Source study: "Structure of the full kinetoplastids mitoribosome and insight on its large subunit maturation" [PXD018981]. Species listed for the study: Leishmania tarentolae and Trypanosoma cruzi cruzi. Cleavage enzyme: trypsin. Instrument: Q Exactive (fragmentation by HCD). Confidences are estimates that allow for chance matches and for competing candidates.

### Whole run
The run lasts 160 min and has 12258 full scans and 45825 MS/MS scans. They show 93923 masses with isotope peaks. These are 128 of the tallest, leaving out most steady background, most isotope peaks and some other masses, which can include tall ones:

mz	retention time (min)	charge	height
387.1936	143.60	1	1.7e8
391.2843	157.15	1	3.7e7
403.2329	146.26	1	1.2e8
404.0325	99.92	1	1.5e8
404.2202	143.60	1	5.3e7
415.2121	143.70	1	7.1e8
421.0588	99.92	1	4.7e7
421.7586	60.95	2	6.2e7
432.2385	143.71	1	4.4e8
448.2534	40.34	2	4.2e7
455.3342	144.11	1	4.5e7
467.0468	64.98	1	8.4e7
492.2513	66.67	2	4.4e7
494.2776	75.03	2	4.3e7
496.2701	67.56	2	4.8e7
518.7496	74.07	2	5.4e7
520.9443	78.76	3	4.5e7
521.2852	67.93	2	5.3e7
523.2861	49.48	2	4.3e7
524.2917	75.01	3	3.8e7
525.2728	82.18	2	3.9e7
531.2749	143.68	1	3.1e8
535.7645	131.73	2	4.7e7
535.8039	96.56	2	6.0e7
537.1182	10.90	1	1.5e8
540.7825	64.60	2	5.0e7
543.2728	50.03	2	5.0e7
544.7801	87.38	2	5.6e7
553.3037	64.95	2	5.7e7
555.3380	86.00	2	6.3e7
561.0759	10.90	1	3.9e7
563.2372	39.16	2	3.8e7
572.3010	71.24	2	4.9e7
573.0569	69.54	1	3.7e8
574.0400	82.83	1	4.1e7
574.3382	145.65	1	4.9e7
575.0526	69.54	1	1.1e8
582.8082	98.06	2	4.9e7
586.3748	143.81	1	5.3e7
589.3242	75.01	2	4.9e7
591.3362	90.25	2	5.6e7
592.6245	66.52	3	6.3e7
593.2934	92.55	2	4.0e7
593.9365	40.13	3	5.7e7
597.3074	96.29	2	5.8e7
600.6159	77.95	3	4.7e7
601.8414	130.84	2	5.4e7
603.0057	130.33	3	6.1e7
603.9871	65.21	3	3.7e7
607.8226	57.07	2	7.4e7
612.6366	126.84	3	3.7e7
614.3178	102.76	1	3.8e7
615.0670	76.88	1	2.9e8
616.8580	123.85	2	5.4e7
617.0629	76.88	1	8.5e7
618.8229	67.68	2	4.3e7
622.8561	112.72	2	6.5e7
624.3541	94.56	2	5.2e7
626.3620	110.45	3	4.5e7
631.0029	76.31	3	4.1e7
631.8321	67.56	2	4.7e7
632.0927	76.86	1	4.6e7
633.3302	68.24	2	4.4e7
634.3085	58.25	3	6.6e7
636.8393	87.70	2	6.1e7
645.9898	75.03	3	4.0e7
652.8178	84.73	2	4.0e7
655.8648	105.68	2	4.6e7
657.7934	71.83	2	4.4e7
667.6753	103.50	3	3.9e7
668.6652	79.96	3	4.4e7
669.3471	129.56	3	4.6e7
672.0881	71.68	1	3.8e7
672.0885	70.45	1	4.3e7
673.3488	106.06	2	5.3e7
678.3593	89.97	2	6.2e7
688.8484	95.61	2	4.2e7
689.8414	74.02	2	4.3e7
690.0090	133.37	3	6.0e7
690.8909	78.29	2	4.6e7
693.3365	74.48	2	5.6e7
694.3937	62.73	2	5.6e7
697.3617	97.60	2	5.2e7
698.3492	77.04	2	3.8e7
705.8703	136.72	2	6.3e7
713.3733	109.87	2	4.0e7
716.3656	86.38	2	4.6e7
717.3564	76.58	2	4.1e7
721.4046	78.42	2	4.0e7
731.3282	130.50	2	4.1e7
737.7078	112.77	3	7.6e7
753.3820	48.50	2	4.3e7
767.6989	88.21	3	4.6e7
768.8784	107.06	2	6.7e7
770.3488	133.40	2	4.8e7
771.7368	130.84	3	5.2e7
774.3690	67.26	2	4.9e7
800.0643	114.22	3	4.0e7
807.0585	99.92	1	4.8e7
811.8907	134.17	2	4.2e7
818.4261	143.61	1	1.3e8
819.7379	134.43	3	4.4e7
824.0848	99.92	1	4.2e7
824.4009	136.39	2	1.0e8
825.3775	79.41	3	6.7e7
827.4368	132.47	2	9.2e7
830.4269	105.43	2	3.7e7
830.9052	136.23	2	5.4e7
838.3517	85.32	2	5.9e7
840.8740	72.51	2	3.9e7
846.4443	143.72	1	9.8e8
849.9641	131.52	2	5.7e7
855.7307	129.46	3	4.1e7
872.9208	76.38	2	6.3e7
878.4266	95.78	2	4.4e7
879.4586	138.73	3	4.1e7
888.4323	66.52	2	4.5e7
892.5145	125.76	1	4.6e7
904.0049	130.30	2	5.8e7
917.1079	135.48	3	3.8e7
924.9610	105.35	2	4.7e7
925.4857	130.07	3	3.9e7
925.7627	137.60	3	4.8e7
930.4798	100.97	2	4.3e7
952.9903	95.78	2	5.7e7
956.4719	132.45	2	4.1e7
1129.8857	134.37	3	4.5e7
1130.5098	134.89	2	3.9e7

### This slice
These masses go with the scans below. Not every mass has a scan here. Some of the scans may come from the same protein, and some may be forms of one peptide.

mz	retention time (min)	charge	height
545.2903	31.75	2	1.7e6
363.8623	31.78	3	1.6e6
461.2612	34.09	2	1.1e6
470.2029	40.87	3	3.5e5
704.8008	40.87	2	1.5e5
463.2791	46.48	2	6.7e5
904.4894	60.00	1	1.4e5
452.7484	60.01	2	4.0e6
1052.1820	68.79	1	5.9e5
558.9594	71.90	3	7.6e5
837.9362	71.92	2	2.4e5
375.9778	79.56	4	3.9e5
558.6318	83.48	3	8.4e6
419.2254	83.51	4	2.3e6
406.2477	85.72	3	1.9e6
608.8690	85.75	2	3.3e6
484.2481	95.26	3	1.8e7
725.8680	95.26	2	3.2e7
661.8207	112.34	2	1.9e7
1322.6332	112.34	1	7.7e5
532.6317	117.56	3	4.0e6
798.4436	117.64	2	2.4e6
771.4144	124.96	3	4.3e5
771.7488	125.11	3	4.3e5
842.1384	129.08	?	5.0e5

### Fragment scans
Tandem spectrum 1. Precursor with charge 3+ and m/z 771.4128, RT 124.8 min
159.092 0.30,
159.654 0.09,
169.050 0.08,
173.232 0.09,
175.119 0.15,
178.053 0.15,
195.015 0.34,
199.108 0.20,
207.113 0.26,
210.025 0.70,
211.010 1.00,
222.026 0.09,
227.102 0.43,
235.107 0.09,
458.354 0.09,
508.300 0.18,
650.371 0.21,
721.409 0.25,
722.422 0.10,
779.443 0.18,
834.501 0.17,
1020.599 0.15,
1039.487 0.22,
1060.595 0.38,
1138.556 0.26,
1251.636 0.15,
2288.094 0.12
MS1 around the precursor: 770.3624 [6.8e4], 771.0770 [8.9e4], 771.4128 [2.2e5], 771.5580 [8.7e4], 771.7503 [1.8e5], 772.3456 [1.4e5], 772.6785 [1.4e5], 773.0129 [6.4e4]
Fragment ions: y1 = 175.119; y4 = 508.300; y6 = 650.371; y7 = 721.409; y8 = 834.501; y10 = 1060.595; b10 = 1039.487; b11 = 1138.556; b12 = 1251.636
Shortlist:
1. SVLMGHADLDVLPEIAAAPHVR picked at isotope +1 0.90

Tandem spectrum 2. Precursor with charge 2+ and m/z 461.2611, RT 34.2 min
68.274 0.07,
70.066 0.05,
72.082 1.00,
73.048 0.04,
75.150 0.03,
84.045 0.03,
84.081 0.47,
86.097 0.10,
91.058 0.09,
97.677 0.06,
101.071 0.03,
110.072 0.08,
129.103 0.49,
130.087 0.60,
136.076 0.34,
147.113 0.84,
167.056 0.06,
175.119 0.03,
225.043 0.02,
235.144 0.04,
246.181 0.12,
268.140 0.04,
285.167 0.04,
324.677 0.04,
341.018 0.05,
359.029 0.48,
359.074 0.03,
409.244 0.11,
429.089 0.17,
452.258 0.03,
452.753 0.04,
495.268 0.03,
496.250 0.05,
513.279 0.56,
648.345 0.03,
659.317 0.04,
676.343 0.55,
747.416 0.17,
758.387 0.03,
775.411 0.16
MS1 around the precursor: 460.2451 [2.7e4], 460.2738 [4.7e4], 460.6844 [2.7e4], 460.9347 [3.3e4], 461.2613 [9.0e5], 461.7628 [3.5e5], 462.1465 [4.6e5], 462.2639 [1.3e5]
Fragment ions: y1 = 147.113; y2 = 246.181; y3 = 409.244; b2 = 285.167; b4 = 513.279; b5 = 676.343; b6 = 775.411; y1-H2O = 129.103; y1-NH3 = 130.087; b2-NH3 = 268.140; b4-H2O = 495.268; b4-NH3 = 496.250; b5-NH3 = 659.317; b6-NH3 = 758.387; a1 = 101.071; a5 = 648.345; a6 = 747.416; parent-H2O 2+ = 452.258; parent-NH3 2+ = 452.753; imm. V = 72.082; imm. Q-NH3 = 84.045; imm. K-NH3 = 84.081; imm. L/I = 86.097; imm. Y = 136.076
Shortlist:
1. QRLDYVK 0.98

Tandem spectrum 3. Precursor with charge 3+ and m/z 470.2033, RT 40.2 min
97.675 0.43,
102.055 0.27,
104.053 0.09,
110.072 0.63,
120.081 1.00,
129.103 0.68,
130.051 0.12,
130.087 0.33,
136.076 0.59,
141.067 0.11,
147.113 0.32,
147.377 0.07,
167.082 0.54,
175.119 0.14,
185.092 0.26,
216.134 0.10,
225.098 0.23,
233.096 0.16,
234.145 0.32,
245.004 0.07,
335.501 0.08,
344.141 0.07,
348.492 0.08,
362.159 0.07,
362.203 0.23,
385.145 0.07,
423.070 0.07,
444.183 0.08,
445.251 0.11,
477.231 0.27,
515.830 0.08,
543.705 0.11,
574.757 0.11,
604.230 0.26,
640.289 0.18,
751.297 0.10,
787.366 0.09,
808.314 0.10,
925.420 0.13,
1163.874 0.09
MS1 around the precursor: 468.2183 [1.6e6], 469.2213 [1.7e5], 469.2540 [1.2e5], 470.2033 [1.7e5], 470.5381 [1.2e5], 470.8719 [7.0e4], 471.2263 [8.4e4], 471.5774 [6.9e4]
Fragment ions: y1 = 147.113; y2 = 234.145; y4 = 362.203; y5 = 477.231; y6 = 640.289; y7 = 787.366; y10 2+ = 574.757; y1-H2O = 129.103; y1-NH3 = 130.087; y2-H2O = 216.134; b5-H2O = 604.230; b6-H2O = 751.297; b9-H2O 2+ = 543.705; a1 = 102.055; a2 = 233.096; int(SH) = 225.098; int(SHH) = 362.159; imm. M = 104.053; imm. H = 110.072; imm. F = 120.081; imm. Y = 136.076
Shortlist:
1. EMSHHFYDGASK 0.99

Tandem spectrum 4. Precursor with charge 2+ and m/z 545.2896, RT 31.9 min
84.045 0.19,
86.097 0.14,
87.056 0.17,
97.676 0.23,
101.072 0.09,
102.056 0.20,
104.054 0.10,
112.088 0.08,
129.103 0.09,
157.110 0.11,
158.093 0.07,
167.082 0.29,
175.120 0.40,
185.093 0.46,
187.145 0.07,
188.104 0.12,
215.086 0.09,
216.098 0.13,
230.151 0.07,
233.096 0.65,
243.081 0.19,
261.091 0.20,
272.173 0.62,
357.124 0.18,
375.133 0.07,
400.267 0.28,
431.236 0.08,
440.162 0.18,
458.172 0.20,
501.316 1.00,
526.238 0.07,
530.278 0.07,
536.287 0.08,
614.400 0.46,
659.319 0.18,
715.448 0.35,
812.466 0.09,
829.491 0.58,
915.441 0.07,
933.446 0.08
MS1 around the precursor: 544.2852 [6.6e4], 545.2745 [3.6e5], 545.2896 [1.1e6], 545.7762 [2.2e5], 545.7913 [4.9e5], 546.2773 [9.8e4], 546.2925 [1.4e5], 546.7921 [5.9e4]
Fragment ions: y1 = 175.120; y2 = 272.173; y3 = 400.267; y4 = 501.316; y5 = 614.400; y6 = 715.448; y7 = 829.491; b2 = 261.091; b3 = 375.133; y1-H2O = 157.110; y1-NH3 = 158.093; y7-NH3 = 812.466; b2-H2O = 243.081; b3-H2O = 357.124; b4-H2O = 458.172; a1 = 102.056; a2 = 233.096; parent-H2O 2+ = 536.287; int(NT-CO) = 188.104; int(NT) = 216.098; int(TK) = 230.151; imm. E-H2O = 84.045; imm. L/I = 86.097; imm. N = 87.056; imm. M = 104.054; imm. R-NH3 = 112.088
Shortlist:
1. EMNTLTKPR 0.99

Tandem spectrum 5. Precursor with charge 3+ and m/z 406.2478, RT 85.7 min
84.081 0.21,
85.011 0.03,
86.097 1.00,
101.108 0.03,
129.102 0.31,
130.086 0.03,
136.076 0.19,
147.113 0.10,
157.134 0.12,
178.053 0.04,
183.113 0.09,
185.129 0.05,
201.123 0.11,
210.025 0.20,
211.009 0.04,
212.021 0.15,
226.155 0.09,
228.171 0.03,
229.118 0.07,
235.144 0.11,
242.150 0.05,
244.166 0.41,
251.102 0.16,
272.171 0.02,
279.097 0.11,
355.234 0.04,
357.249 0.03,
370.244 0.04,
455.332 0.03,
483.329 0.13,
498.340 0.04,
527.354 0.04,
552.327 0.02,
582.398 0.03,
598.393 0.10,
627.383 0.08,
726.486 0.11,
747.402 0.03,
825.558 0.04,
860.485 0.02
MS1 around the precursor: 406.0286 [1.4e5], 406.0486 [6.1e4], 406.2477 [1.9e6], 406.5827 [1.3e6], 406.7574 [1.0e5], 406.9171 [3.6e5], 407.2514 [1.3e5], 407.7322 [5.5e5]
Fragment ions: y1 = 147.113; y2 = 244.166; y3 = 357.249; y5 = 527.354; y6 = 598.393; y7 = 726.486; y8 = 825.558; y10 2+ = 552.327; b2 = 229.118; b7 = 747.402; b8 = 860.485; y1-H2O = 129.102; y1-NH3 = 130.086; y2-H2O = 226.155; y7-NH3 2+ = 355.234; a2 = 201.123; int(VK) = 228.171; int(AGL) = 242.150; int(DY-CO) = 251.102; int(DY) = 279.097; int(KAGL) = 370.244; imm. K-NH3 = 84.081; imm. L/I = 86.097; imm. K = 101.108; imm. Y = 136.076
Shortlist:
1. LDYVKAGLLPK 0.99

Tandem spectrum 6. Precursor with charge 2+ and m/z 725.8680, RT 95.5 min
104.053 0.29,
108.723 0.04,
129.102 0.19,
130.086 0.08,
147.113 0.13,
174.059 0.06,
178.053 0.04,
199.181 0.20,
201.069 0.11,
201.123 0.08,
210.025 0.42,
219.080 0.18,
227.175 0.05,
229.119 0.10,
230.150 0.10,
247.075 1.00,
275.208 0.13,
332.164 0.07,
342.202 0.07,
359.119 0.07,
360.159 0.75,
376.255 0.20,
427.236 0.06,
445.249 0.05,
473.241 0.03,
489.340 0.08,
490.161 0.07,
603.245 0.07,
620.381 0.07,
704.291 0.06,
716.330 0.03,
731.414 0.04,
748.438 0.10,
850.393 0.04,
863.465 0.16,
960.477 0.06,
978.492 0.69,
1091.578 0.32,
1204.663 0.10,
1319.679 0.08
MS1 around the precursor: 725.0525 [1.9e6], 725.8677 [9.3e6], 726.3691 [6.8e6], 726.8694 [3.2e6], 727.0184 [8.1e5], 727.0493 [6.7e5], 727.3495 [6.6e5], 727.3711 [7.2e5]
Fragment ions: y1 = 147.113; y2 = 275.208; y3 = 376.255; y4 = 489.340; y5 = 620.381; y6 = 748.438; y7 = 863.465; y8 = 978.492; y9 = 1091.578; y10 = 1204.663; y11 = 1319.679; b2 = 247.075; b3 = 360.159; b4 = 473.241; y1-H2O = 129.102; y1-NH3 = 130.086; y6-NH3 = 731.414; y8-H2O = 960.477; a2 = 219.080; a3 = 332.164; a4 = 445.249; int(LI-CO) = 199.181; int(DL-CO) = 201.123; int(LI) = 227.175; int(DL) = 229.119; int(TK) = 230.150; int(DLI) = 342.202; int(DDQ) = 359.119; int(DDQM) = 490.161; imm. M = 104.053
Shortlist:
1. MDLIDDQMLTKK 0.99

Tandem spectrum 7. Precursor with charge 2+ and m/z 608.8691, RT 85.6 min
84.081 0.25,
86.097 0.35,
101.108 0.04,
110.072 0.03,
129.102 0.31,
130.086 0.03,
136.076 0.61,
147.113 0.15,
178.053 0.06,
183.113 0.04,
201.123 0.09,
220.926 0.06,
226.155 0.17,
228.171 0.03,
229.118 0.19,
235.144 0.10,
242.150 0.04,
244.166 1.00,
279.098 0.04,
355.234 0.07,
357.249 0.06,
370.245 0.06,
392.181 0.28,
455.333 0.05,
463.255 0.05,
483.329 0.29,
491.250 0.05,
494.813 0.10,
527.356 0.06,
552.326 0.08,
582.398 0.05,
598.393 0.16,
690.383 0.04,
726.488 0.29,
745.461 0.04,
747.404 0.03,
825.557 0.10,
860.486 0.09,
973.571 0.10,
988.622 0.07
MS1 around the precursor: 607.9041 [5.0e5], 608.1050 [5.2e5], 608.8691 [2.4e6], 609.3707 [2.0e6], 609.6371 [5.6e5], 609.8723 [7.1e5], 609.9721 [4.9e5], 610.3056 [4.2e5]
The same neutral mass as scan 5, at another charge and at about the same time. Shared peaks include that scan's y1, y2, y3, y5, y6, y7, y8 and y10 2+.
Fragment ions: y1 = 147.113; y2 = 244.166; y3 = 357.249; y5 = 527.356; y6 = 598.393; y7 = 726.488; y8 = 825.557; y9 = 988.622; y9 2+ = 494.813; y10 2+ = 552.326; b2 = 229.118; b3 = 392.181; b4 = 491.250; b6 = 690.383; b7 = 747.404; b8 = 860.486; b9 = 973.571; y1-H2O = 129.102; y1-NH3 = 130.086; y2-H2O = 226.155; y7-NH3 2+ = 355.234; a2 = 201.123; a4 = 463.255; int(VK) = 228.171; int(AGL) = 242.150; int(DY) = 279.098; int(KAGL) = 370.245; imm. K-NH3 = 84.081; imm. L/I = 86.097; imm. K = 101.108; imm. Y = 136.076
Shortlist:
1. LDYVKAGLLPK 0.99

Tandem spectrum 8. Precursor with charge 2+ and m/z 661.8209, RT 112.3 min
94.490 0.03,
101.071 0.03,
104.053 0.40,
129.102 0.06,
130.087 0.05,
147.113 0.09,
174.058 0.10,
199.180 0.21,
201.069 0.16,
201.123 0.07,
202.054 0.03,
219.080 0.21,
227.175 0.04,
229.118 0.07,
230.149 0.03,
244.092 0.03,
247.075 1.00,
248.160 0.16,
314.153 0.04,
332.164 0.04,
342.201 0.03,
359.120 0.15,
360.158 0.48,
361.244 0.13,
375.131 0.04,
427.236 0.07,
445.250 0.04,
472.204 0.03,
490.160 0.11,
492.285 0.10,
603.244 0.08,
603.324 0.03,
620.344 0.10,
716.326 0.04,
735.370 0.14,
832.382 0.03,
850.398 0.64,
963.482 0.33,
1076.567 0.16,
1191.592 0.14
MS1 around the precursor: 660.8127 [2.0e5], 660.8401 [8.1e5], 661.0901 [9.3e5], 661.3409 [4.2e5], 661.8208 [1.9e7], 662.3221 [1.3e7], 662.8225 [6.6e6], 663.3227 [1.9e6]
Against scan 6, the neutral mass is about 128.09 Da lighter. Recurring here: that scan's b2, b3 and y1. Moved by the same mass: scan 6's y3 to 248.160 (y2 here), y4 to 361.244 (y3 here), y5 to 492.285 (y4 here), y6 to 620.344 (y5 here), y7 to 735.370 (y6 here).
Fragment ions: y1 = 147.113; y2 = 248.160; y3 = 361.244; y4 = 492.285; y5 = 620.344; y6 = 735.370; y7 = 850.398; y8 = 963.482; y9 = 1076.567; y10 = 1191.592; b2 = 247.075; b3 = 360.158; y1-H2O = 129.102; y1-NH3 = 130.087; y2-H2O = 230.149; y7-H2O = 832.382; a2 = 219.080; a3 = 332.164; int(LI-CO) = 199.180; int(DL-CO) = 201.123; int(LI) = 227.175; int(DL) = 229.118; int(DQ) = 244.092; int(DLI) = 342.201; int(DDQ) = 359.120; int(DQM) = 375.131; int(IDDQ) = 472.204; int(DDQM) = 490.160; imm. Q = 101.071; imm. M = 104.053
Shortlist:
1. MDLIDDQMLTK 0.99

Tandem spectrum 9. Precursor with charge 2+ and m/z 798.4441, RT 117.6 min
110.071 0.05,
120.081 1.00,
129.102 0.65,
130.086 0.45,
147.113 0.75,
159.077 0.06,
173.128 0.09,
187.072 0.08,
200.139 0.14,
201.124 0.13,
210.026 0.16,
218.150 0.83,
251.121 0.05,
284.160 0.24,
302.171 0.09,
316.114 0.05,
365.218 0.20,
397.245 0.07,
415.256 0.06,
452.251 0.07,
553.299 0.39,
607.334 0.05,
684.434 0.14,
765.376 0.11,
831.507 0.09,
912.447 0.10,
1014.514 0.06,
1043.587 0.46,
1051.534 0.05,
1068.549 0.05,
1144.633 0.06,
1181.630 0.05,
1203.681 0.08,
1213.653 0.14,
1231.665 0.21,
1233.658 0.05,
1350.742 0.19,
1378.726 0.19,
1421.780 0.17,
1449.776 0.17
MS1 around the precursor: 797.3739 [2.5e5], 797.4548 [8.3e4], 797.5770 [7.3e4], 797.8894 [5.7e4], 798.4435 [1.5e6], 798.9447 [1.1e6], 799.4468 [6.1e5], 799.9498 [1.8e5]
Fragment ions: y1 = 147.113; y2 = 218.150; y3 = 365.218; y4 = 452.251; y5 = 553.299; y7 = 765.376; y8 = 912.447; y9 = 1068.549; y10 = 1181.630; b2 = 201.124; b3 = 302.171; b4 = 415.256; b6 = 684.434; b7 = 831.507; b9 = 1043.587; b10 = 1144.633; b11 = 1231.665; b12 = 1378.726; b13 = 1449.776; y1-H2O = 129.102; y1-NH3 = 130.086; y2-H2O = 200.139; b3-H2O = 284.160; b4-H2O = 397.245; b11-H2O = 1213.653; b11-H2O 2+ = 607.334; a2 = 173.128; a11 = 1203.681; a12 = 1350.742; a13 = 1421.780; imm. F = 120.081
Shortlist:
1. LSTLLRFPDTSFAK 0.99

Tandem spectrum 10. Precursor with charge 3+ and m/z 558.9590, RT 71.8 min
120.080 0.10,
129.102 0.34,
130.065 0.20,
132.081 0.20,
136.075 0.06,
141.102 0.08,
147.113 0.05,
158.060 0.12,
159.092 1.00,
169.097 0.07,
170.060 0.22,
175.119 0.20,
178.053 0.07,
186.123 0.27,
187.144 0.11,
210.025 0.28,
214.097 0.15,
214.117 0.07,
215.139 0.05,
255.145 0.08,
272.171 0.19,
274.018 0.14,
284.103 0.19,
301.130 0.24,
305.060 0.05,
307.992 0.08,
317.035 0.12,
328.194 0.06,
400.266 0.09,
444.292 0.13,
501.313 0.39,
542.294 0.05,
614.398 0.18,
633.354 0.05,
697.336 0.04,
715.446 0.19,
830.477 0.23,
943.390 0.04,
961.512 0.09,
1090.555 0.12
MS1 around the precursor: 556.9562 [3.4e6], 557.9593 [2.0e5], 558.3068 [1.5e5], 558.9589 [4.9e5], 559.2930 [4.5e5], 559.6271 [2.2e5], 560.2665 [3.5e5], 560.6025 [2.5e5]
Relative to scan 4, this peptide measures about 585.29 Da heavier. Shared peaks include scan 4's y1, y2, y3, y4, y5 and y6.
Fragment ions: y1 = 175.119; y2 = 272.171; y3 = 400.266; y4 = 501.313; y5 = 614.398; y6 = 715.446; y7 = 830.477; y8 = 961.512; y9 = 1090.555; b2 = 301.130; y2-NH3 = 255.145; b2-NH3 = 284.103; b6-NH3 = 697.336; b8-NH3 = 943.390; int(GK) = 186.123; int(TL-CO) = 187.144; int(NV) = 214.117; int(TL) = 215.139; imm. W = 159.092
Shortlist:
1. WNVGKEMN[Deamidated]TLTKPR 0.99

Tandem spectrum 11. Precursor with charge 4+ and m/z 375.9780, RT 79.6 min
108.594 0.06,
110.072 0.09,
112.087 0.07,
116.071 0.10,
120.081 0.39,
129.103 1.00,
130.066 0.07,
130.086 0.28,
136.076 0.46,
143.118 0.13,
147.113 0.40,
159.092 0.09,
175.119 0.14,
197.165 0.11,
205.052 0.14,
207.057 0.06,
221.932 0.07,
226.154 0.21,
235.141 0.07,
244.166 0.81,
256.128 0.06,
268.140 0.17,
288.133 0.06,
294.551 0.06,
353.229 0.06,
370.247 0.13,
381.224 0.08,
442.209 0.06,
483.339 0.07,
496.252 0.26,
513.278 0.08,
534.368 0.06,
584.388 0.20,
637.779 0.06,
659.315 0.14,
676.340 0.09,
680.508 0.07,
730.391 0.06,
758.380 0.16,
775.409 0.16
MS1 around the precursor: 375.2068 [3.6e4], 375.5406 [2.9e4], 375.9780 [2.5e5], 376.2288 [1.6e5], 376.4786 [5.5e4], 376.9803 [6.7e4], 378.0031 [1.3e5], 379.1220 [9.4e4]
Relative to scan 7, this peptide measures about 284.16 Da heavier. Recurring here: scan 7's y1 and y2. Moved by the same mass: that scan's b2 to 513.278 (b4 here), b3 to 676.340 (b5 here), b4 to 775.409 (b6 here).
Fragment ions: y1 = 147.113; y2 = 244.166; b4 = 513.278; b5 = 676.340; b6 = 775.409; y1-H2O = 129.103; y1-NH3 = 130.086; y2-H2O = 226.154; b2-NH3 = 268.140; b3-NH3 = 381.224; b4-NH3 = 496.252; b5-NH3 = 659.315; b6-NH3 = 758.380; int(KAGL) = 370.247; imm. R-NH3 = 112.087; imm. Y = 136.076
Shortlist:
1. QRLDYVKAGLLPK 0.90

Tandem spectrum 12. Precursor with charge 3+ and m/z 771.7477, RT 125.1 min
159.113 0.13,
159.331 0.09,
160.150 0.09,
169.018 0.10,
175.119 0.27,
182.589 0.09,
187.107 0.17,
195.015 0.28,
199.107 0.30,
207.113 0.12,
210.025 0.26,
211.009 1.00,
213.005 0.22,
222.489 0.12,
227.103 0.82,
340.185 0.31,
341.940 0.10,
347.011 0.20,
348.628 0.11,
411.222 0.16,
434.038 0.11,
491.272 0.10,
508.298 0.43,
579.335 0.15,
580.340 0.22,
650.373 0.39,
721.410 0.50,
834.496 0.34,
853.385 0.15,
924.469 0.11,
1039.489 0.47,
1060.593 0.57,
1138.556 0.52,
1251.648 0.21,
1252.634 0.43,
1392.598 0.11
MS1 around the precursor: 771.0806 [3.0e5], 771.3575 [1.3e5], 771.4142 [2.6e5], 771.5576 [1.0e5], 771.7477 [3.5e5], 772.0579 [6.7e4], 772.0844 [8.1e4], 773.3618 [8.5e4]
Fragment ions: y1 = 175.119; y4 = 508.298; y5 = 579.335; y6 = 650.373; y7 = 721.410; y8 = 834.496; y10 = 1060.593; b2 = 187.107; b9 = 924.469; b10 = 1039.489; b11 = 1138.556; b12 = 1251.648; y4-NH3 = 491.272; a2 = 159.113; int(PE-CO) = 199.107; int(PE) = 227.103; int(LPE) = 340.185; int(PEIA) = 411.222; y5 isotope = 580.340
Shortlist:
1. SVLMGHADLDVLPEIAAAPHVR picked at isotope +2 0.99

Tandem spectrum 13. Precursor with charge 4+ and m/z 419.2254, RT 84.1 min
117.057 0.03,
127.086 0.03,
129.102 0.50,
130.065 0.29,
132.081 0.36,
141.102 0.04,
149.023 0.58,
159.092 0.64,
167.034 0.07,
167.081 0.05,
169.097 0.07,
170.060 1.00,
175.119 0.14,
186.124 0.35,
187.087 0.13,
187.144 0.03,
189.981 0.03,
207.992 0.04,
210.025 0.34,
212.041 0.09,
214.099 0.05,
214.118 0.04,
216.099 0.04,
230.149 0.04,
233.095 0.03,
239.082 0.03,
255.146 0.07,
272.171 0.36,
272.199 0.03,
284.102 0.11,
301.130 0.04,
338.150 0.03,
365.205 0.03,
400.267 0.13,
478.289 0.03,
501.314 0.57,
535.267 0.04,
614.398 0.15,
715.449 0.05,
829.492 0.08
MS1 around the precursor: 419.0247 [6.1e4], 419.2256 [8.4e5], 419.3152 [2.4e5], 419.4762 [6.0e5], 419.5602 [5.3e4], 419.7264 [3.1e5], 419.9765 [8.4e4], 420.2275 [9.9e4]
Compared with scan 10, the neutral mass is about 0.98 Da lighter. Shared peaks include that scan's b2, y1, y2, y3, y4, y5 and y6. Shifted by that mass: that scan's y7 to 829.492.
Fragment ions: y1 = 175.119; y2 = 272.171; y3 = 400.267; y4 = 501.314; y5 = 614.398; y6 = 715.449; y7 = 829.492; b2 = 301.130; y2-NH3 = 255.146; b2-NH3 = 284.102; imm. W = 159.092
Shortlist:
1. WNVGKEMNTLTKPR 0.99

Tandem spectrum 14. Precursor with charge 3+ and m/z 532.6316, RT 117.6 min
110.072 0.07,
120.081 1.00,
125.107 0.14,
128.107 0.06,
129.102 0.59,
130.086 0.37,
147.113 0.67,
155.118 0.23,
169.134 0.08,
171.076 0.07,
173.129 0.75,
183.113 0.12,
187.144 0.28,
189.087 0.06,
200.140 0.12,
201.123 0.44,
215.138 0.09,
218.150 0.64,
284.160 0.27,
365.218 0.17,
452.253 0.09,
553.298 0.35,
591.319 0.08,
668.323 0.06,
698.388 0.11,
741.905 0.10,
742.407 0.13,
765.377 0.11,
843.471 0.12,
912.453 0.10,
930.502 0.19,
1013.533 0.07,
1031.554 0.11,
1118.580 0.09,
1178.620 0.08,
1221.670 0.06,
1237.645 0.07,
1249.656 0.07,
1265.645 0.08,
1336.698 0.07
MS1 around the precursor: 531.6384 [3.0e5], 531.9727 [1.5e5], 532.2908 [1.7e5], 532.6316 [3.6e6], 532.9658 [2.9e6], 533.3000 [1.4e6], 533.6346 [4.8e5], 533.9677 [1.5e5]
Same neutral mass as scan 9, in a different charge state and at about the same time. Recurring here: scan 9's b2, y1, y2, y3, y4, y5, y7 and y8.
Fragment ions: y1 = 147.113; y2 = 218.150; y3 = 365.218; y3 2+ = 183.113; y4 = 452.253; y5 = 553.298; y6 = 668.323; y7 = 765.377; y8 = 912.453; y10 2+ = 591.319; y12 2+ = 698.388; y13 2+ = 741.905; b2 = 201.123; y1-H2O = 129.102; y1-NH3 = 130.086; y2-H2O = 200.140; b3-H2O = 284.160; a2 = 173.129; int(ST-H2O) = 171.076; int(TL-CO) = 187.144; int(ST) = 189.087; int(TL) = 215.138; imm. F = 120.081; y13 2+ isotope = 742.407
Shortlist:
1. LSTLLRFPDTSFAK 0.99

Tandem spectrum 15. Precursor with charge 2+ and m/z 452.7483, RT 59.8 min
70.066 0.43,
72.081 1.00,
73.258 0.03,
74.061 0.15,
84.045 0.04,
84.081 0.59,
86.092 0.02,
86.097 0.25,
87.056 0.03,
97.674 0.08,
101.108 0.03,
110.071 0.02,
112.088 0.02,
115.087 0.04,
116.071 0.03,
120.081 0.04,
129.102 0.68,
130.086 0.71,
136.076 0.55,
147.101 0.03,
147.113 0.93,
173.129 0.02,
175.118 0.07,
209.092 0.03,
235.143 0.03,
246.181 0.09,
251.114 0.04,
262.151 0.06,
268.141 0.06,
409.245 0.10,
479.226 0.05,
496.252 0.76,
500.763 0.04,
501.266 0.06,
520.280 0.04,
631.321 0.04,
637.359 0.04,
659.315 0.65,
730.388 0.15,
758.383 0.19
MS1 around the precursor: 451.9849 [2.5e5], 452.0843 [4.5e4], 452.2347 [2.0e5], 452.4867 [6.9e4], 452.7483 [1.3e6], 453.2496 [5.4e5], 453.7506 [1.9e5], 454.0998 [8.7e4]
Relative to scan 2, this peptide measures about 17.03 Da lighter. Recurring here: that scan's y1, y2 and y3. Moved by the same mass: scan 2's b2 to 268.141, b4 to 496.252, b5 to 659.315, b6 to 758.383.
Fragment ions: y1 = 147.113; y2 = 246.181; y3 = 409.245; y5 = 637.359; b2 = 268.141; b4 = 496.252; b5 = 659.315; b6 = 758.383; y1-H2O = 129.102; y1-NH3 = 130.086; b2-NH3 = 251.114; b4-NH3 = 479.226; a1 = 84.045; a5 = 631.321; a6 = 730.388; imm. V = 72.081; imm. K-NH3 = 84.081; imm. L/I = 86.097; imm. K = 101.108; imm. R-NH3 = 112.088; imm. Y = 136.076
Shortlist:
1. [Gln->pyro-Glu]-QRLDYVK 0.99

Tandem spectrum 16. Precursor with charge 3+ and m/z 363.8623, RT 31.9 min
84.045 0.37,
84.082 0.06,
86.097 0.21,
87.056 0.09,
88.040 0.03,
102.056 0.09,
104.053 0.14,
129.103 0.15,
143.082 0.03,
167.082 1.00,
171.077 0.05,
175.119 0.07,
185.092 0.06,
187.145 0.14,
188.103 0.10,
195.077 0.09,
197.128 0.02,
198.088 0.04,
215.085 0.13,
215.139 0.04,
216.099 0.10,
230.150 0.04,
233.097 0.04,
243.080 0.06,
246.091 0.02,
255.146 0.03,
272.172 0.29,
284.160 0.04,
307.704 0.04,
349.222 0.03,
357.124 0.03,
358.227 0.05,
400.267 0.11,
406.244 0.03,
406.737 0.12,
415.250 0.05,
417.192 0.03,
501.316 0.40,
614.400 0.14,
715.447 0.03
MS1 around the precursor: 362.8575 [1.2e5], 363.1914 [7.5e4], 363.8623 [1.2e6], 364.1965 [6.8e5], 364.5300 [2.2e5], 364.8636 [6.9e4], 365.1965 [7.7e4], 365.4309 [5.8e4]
Same neutral mass as scan 4, at another charge and at about the same time. Shared peaks include scan 4's y1, y2, y3, y4, y5 and y6.
Fragment ions: y1 = 175.119; y2 = 272.172; y3 = 400.267; y4 = 501.316; y5 = 614.400; y5 2+ = 307.704; y6 = 715.447; y6 2+ = 358.227; y7 2+ = 415.250; y2-NH3 = 255.146; y6-H2O 2+ = 349.222; y7-H2O 2+ = 406.244; y7-NH3 2+ = 406.737; b2-H2O = 243.080; b3-H2O = 357.124; a1 = 102.056; a2 = 233.097; int(TL-CO) = 187.145; int(NT-CO) = 188.103; int(TL-H2O) = 197.128; int(NT-H2O) = 198.088; int(TL) = 215.139; int(NT) = 216.099; int(TK) = 230.150; int(MN) = 246.091; imm. E-H2O = 84.045; imm. K-NH3 = 84.082; imm. L/I = 86.097; imm. N = 87.056; imm. M = 104.053
Shortlist:
1. EMNTLTKPR 0.99

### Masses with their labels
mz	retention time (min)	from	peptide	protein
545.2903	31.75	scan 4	EMNTLTKPR	Uncharacterized protein (A0A640KT07)
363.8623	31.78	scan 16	EMNTLTKPR	Uncharacterized protein (A0A640KT07)
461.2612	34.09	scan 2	QRLDYVK	Uncharacterized protein (A0A640KT07)
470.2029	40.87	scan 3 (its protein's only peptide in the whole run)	EMSHHFYDGASK	Uncharacterized protein (A0A640KS70) (rests on one peptide)
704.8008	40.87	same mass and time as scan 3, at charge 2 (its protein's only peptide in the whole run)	EMSHHFYDGASK	Uncharacterized protein (A0A640KS70) (rests on one peptide)
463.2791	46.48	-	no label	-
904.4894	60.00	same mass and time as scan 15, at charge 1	[Gln->pyro-Glu]-QRLDYVK	Uncharacterized protein (A0A640KT07)
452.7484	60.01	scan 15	[Gln->pyro-Glu]-QRLDYVK	Uncharacterized protein (A0A640KT07)
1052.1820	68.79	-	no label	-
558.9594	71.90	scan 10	WNVGKEMN[Deamidated]TLTKPR	Uncharacterized protein (A0A640KT07)
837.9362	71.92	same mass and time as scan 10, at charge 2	WNVGKEMN[Deamidated]TLTKPR	Uncharacterized protein (A0A640KT07)
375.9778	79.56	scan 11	QRLDYVKAGLLPK	Uncharacterized protein (A0A640KT07)
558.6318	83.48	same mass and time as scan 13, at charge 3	WNVGKEMNTLTKPR	Uncharacterized protein (A0A640KT07)
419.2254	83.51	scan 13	WNVGKEMNTLTKPR	Uncharacterized protein (A0A640KT07)
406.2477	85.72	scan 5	LDYVKAGLLPK	Uncharacterized protein (A0A640KT07)
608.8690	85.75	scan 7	LDYVKAGLLPK	Uncharacterized protein (A0A640KT07)
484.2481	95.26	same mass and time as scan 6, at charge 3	MDLIDDQMLTKK	Uncharacterized protein (A0A640KT07)
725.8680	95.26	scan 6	MDLIDDQMLTKK	Uncharacterized protein (A0A640KT07)
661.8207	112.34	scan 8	MDLIDDQMLTK	Uncharacterized protein (A0A640KT07)
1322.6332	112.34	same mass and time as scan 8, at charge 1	MDLIDDQMLTK	Uncharacterized protein (A0A640KT07)
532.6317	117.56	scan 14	LSTLLRFPDTSFAK	Potassium voltage-gated channel, putative (A0A640KG64)
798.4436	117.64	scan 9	LSTLLRFPDTSFAK	Potassium voltage-gated channel, putative (A0A640KG64)
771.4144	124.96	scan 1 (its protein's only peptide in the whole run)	SVLMGHADLDVLPEIAAAPHVR picked at isotope +1	Uncharacterized protein (A0A640KS70) (rests on one peptide)
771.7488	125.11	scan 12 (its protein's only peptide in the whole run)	SVLMGHADLDVLPEIAAAPHVR picked at isotope +2	Uncharacterized protein (A0A640KS70) (rests on one peptide)
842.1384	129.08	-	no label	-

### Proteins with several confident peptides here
- Scans 1, 3 and 12: 2 peptides of Uncharacterized protein (LtaPh_2912100, A0A640KS70). These scans cover residues 71-104 of its 192 residues.
- Scans 2, 4, 5, 6, 7, 8, 10, 11, 13, 15 and 16: 7 peptides of Uncharacterized protein (LtaPh_3008400, A0A640KT07). These scans cover residues 135-173 of its 173 residues.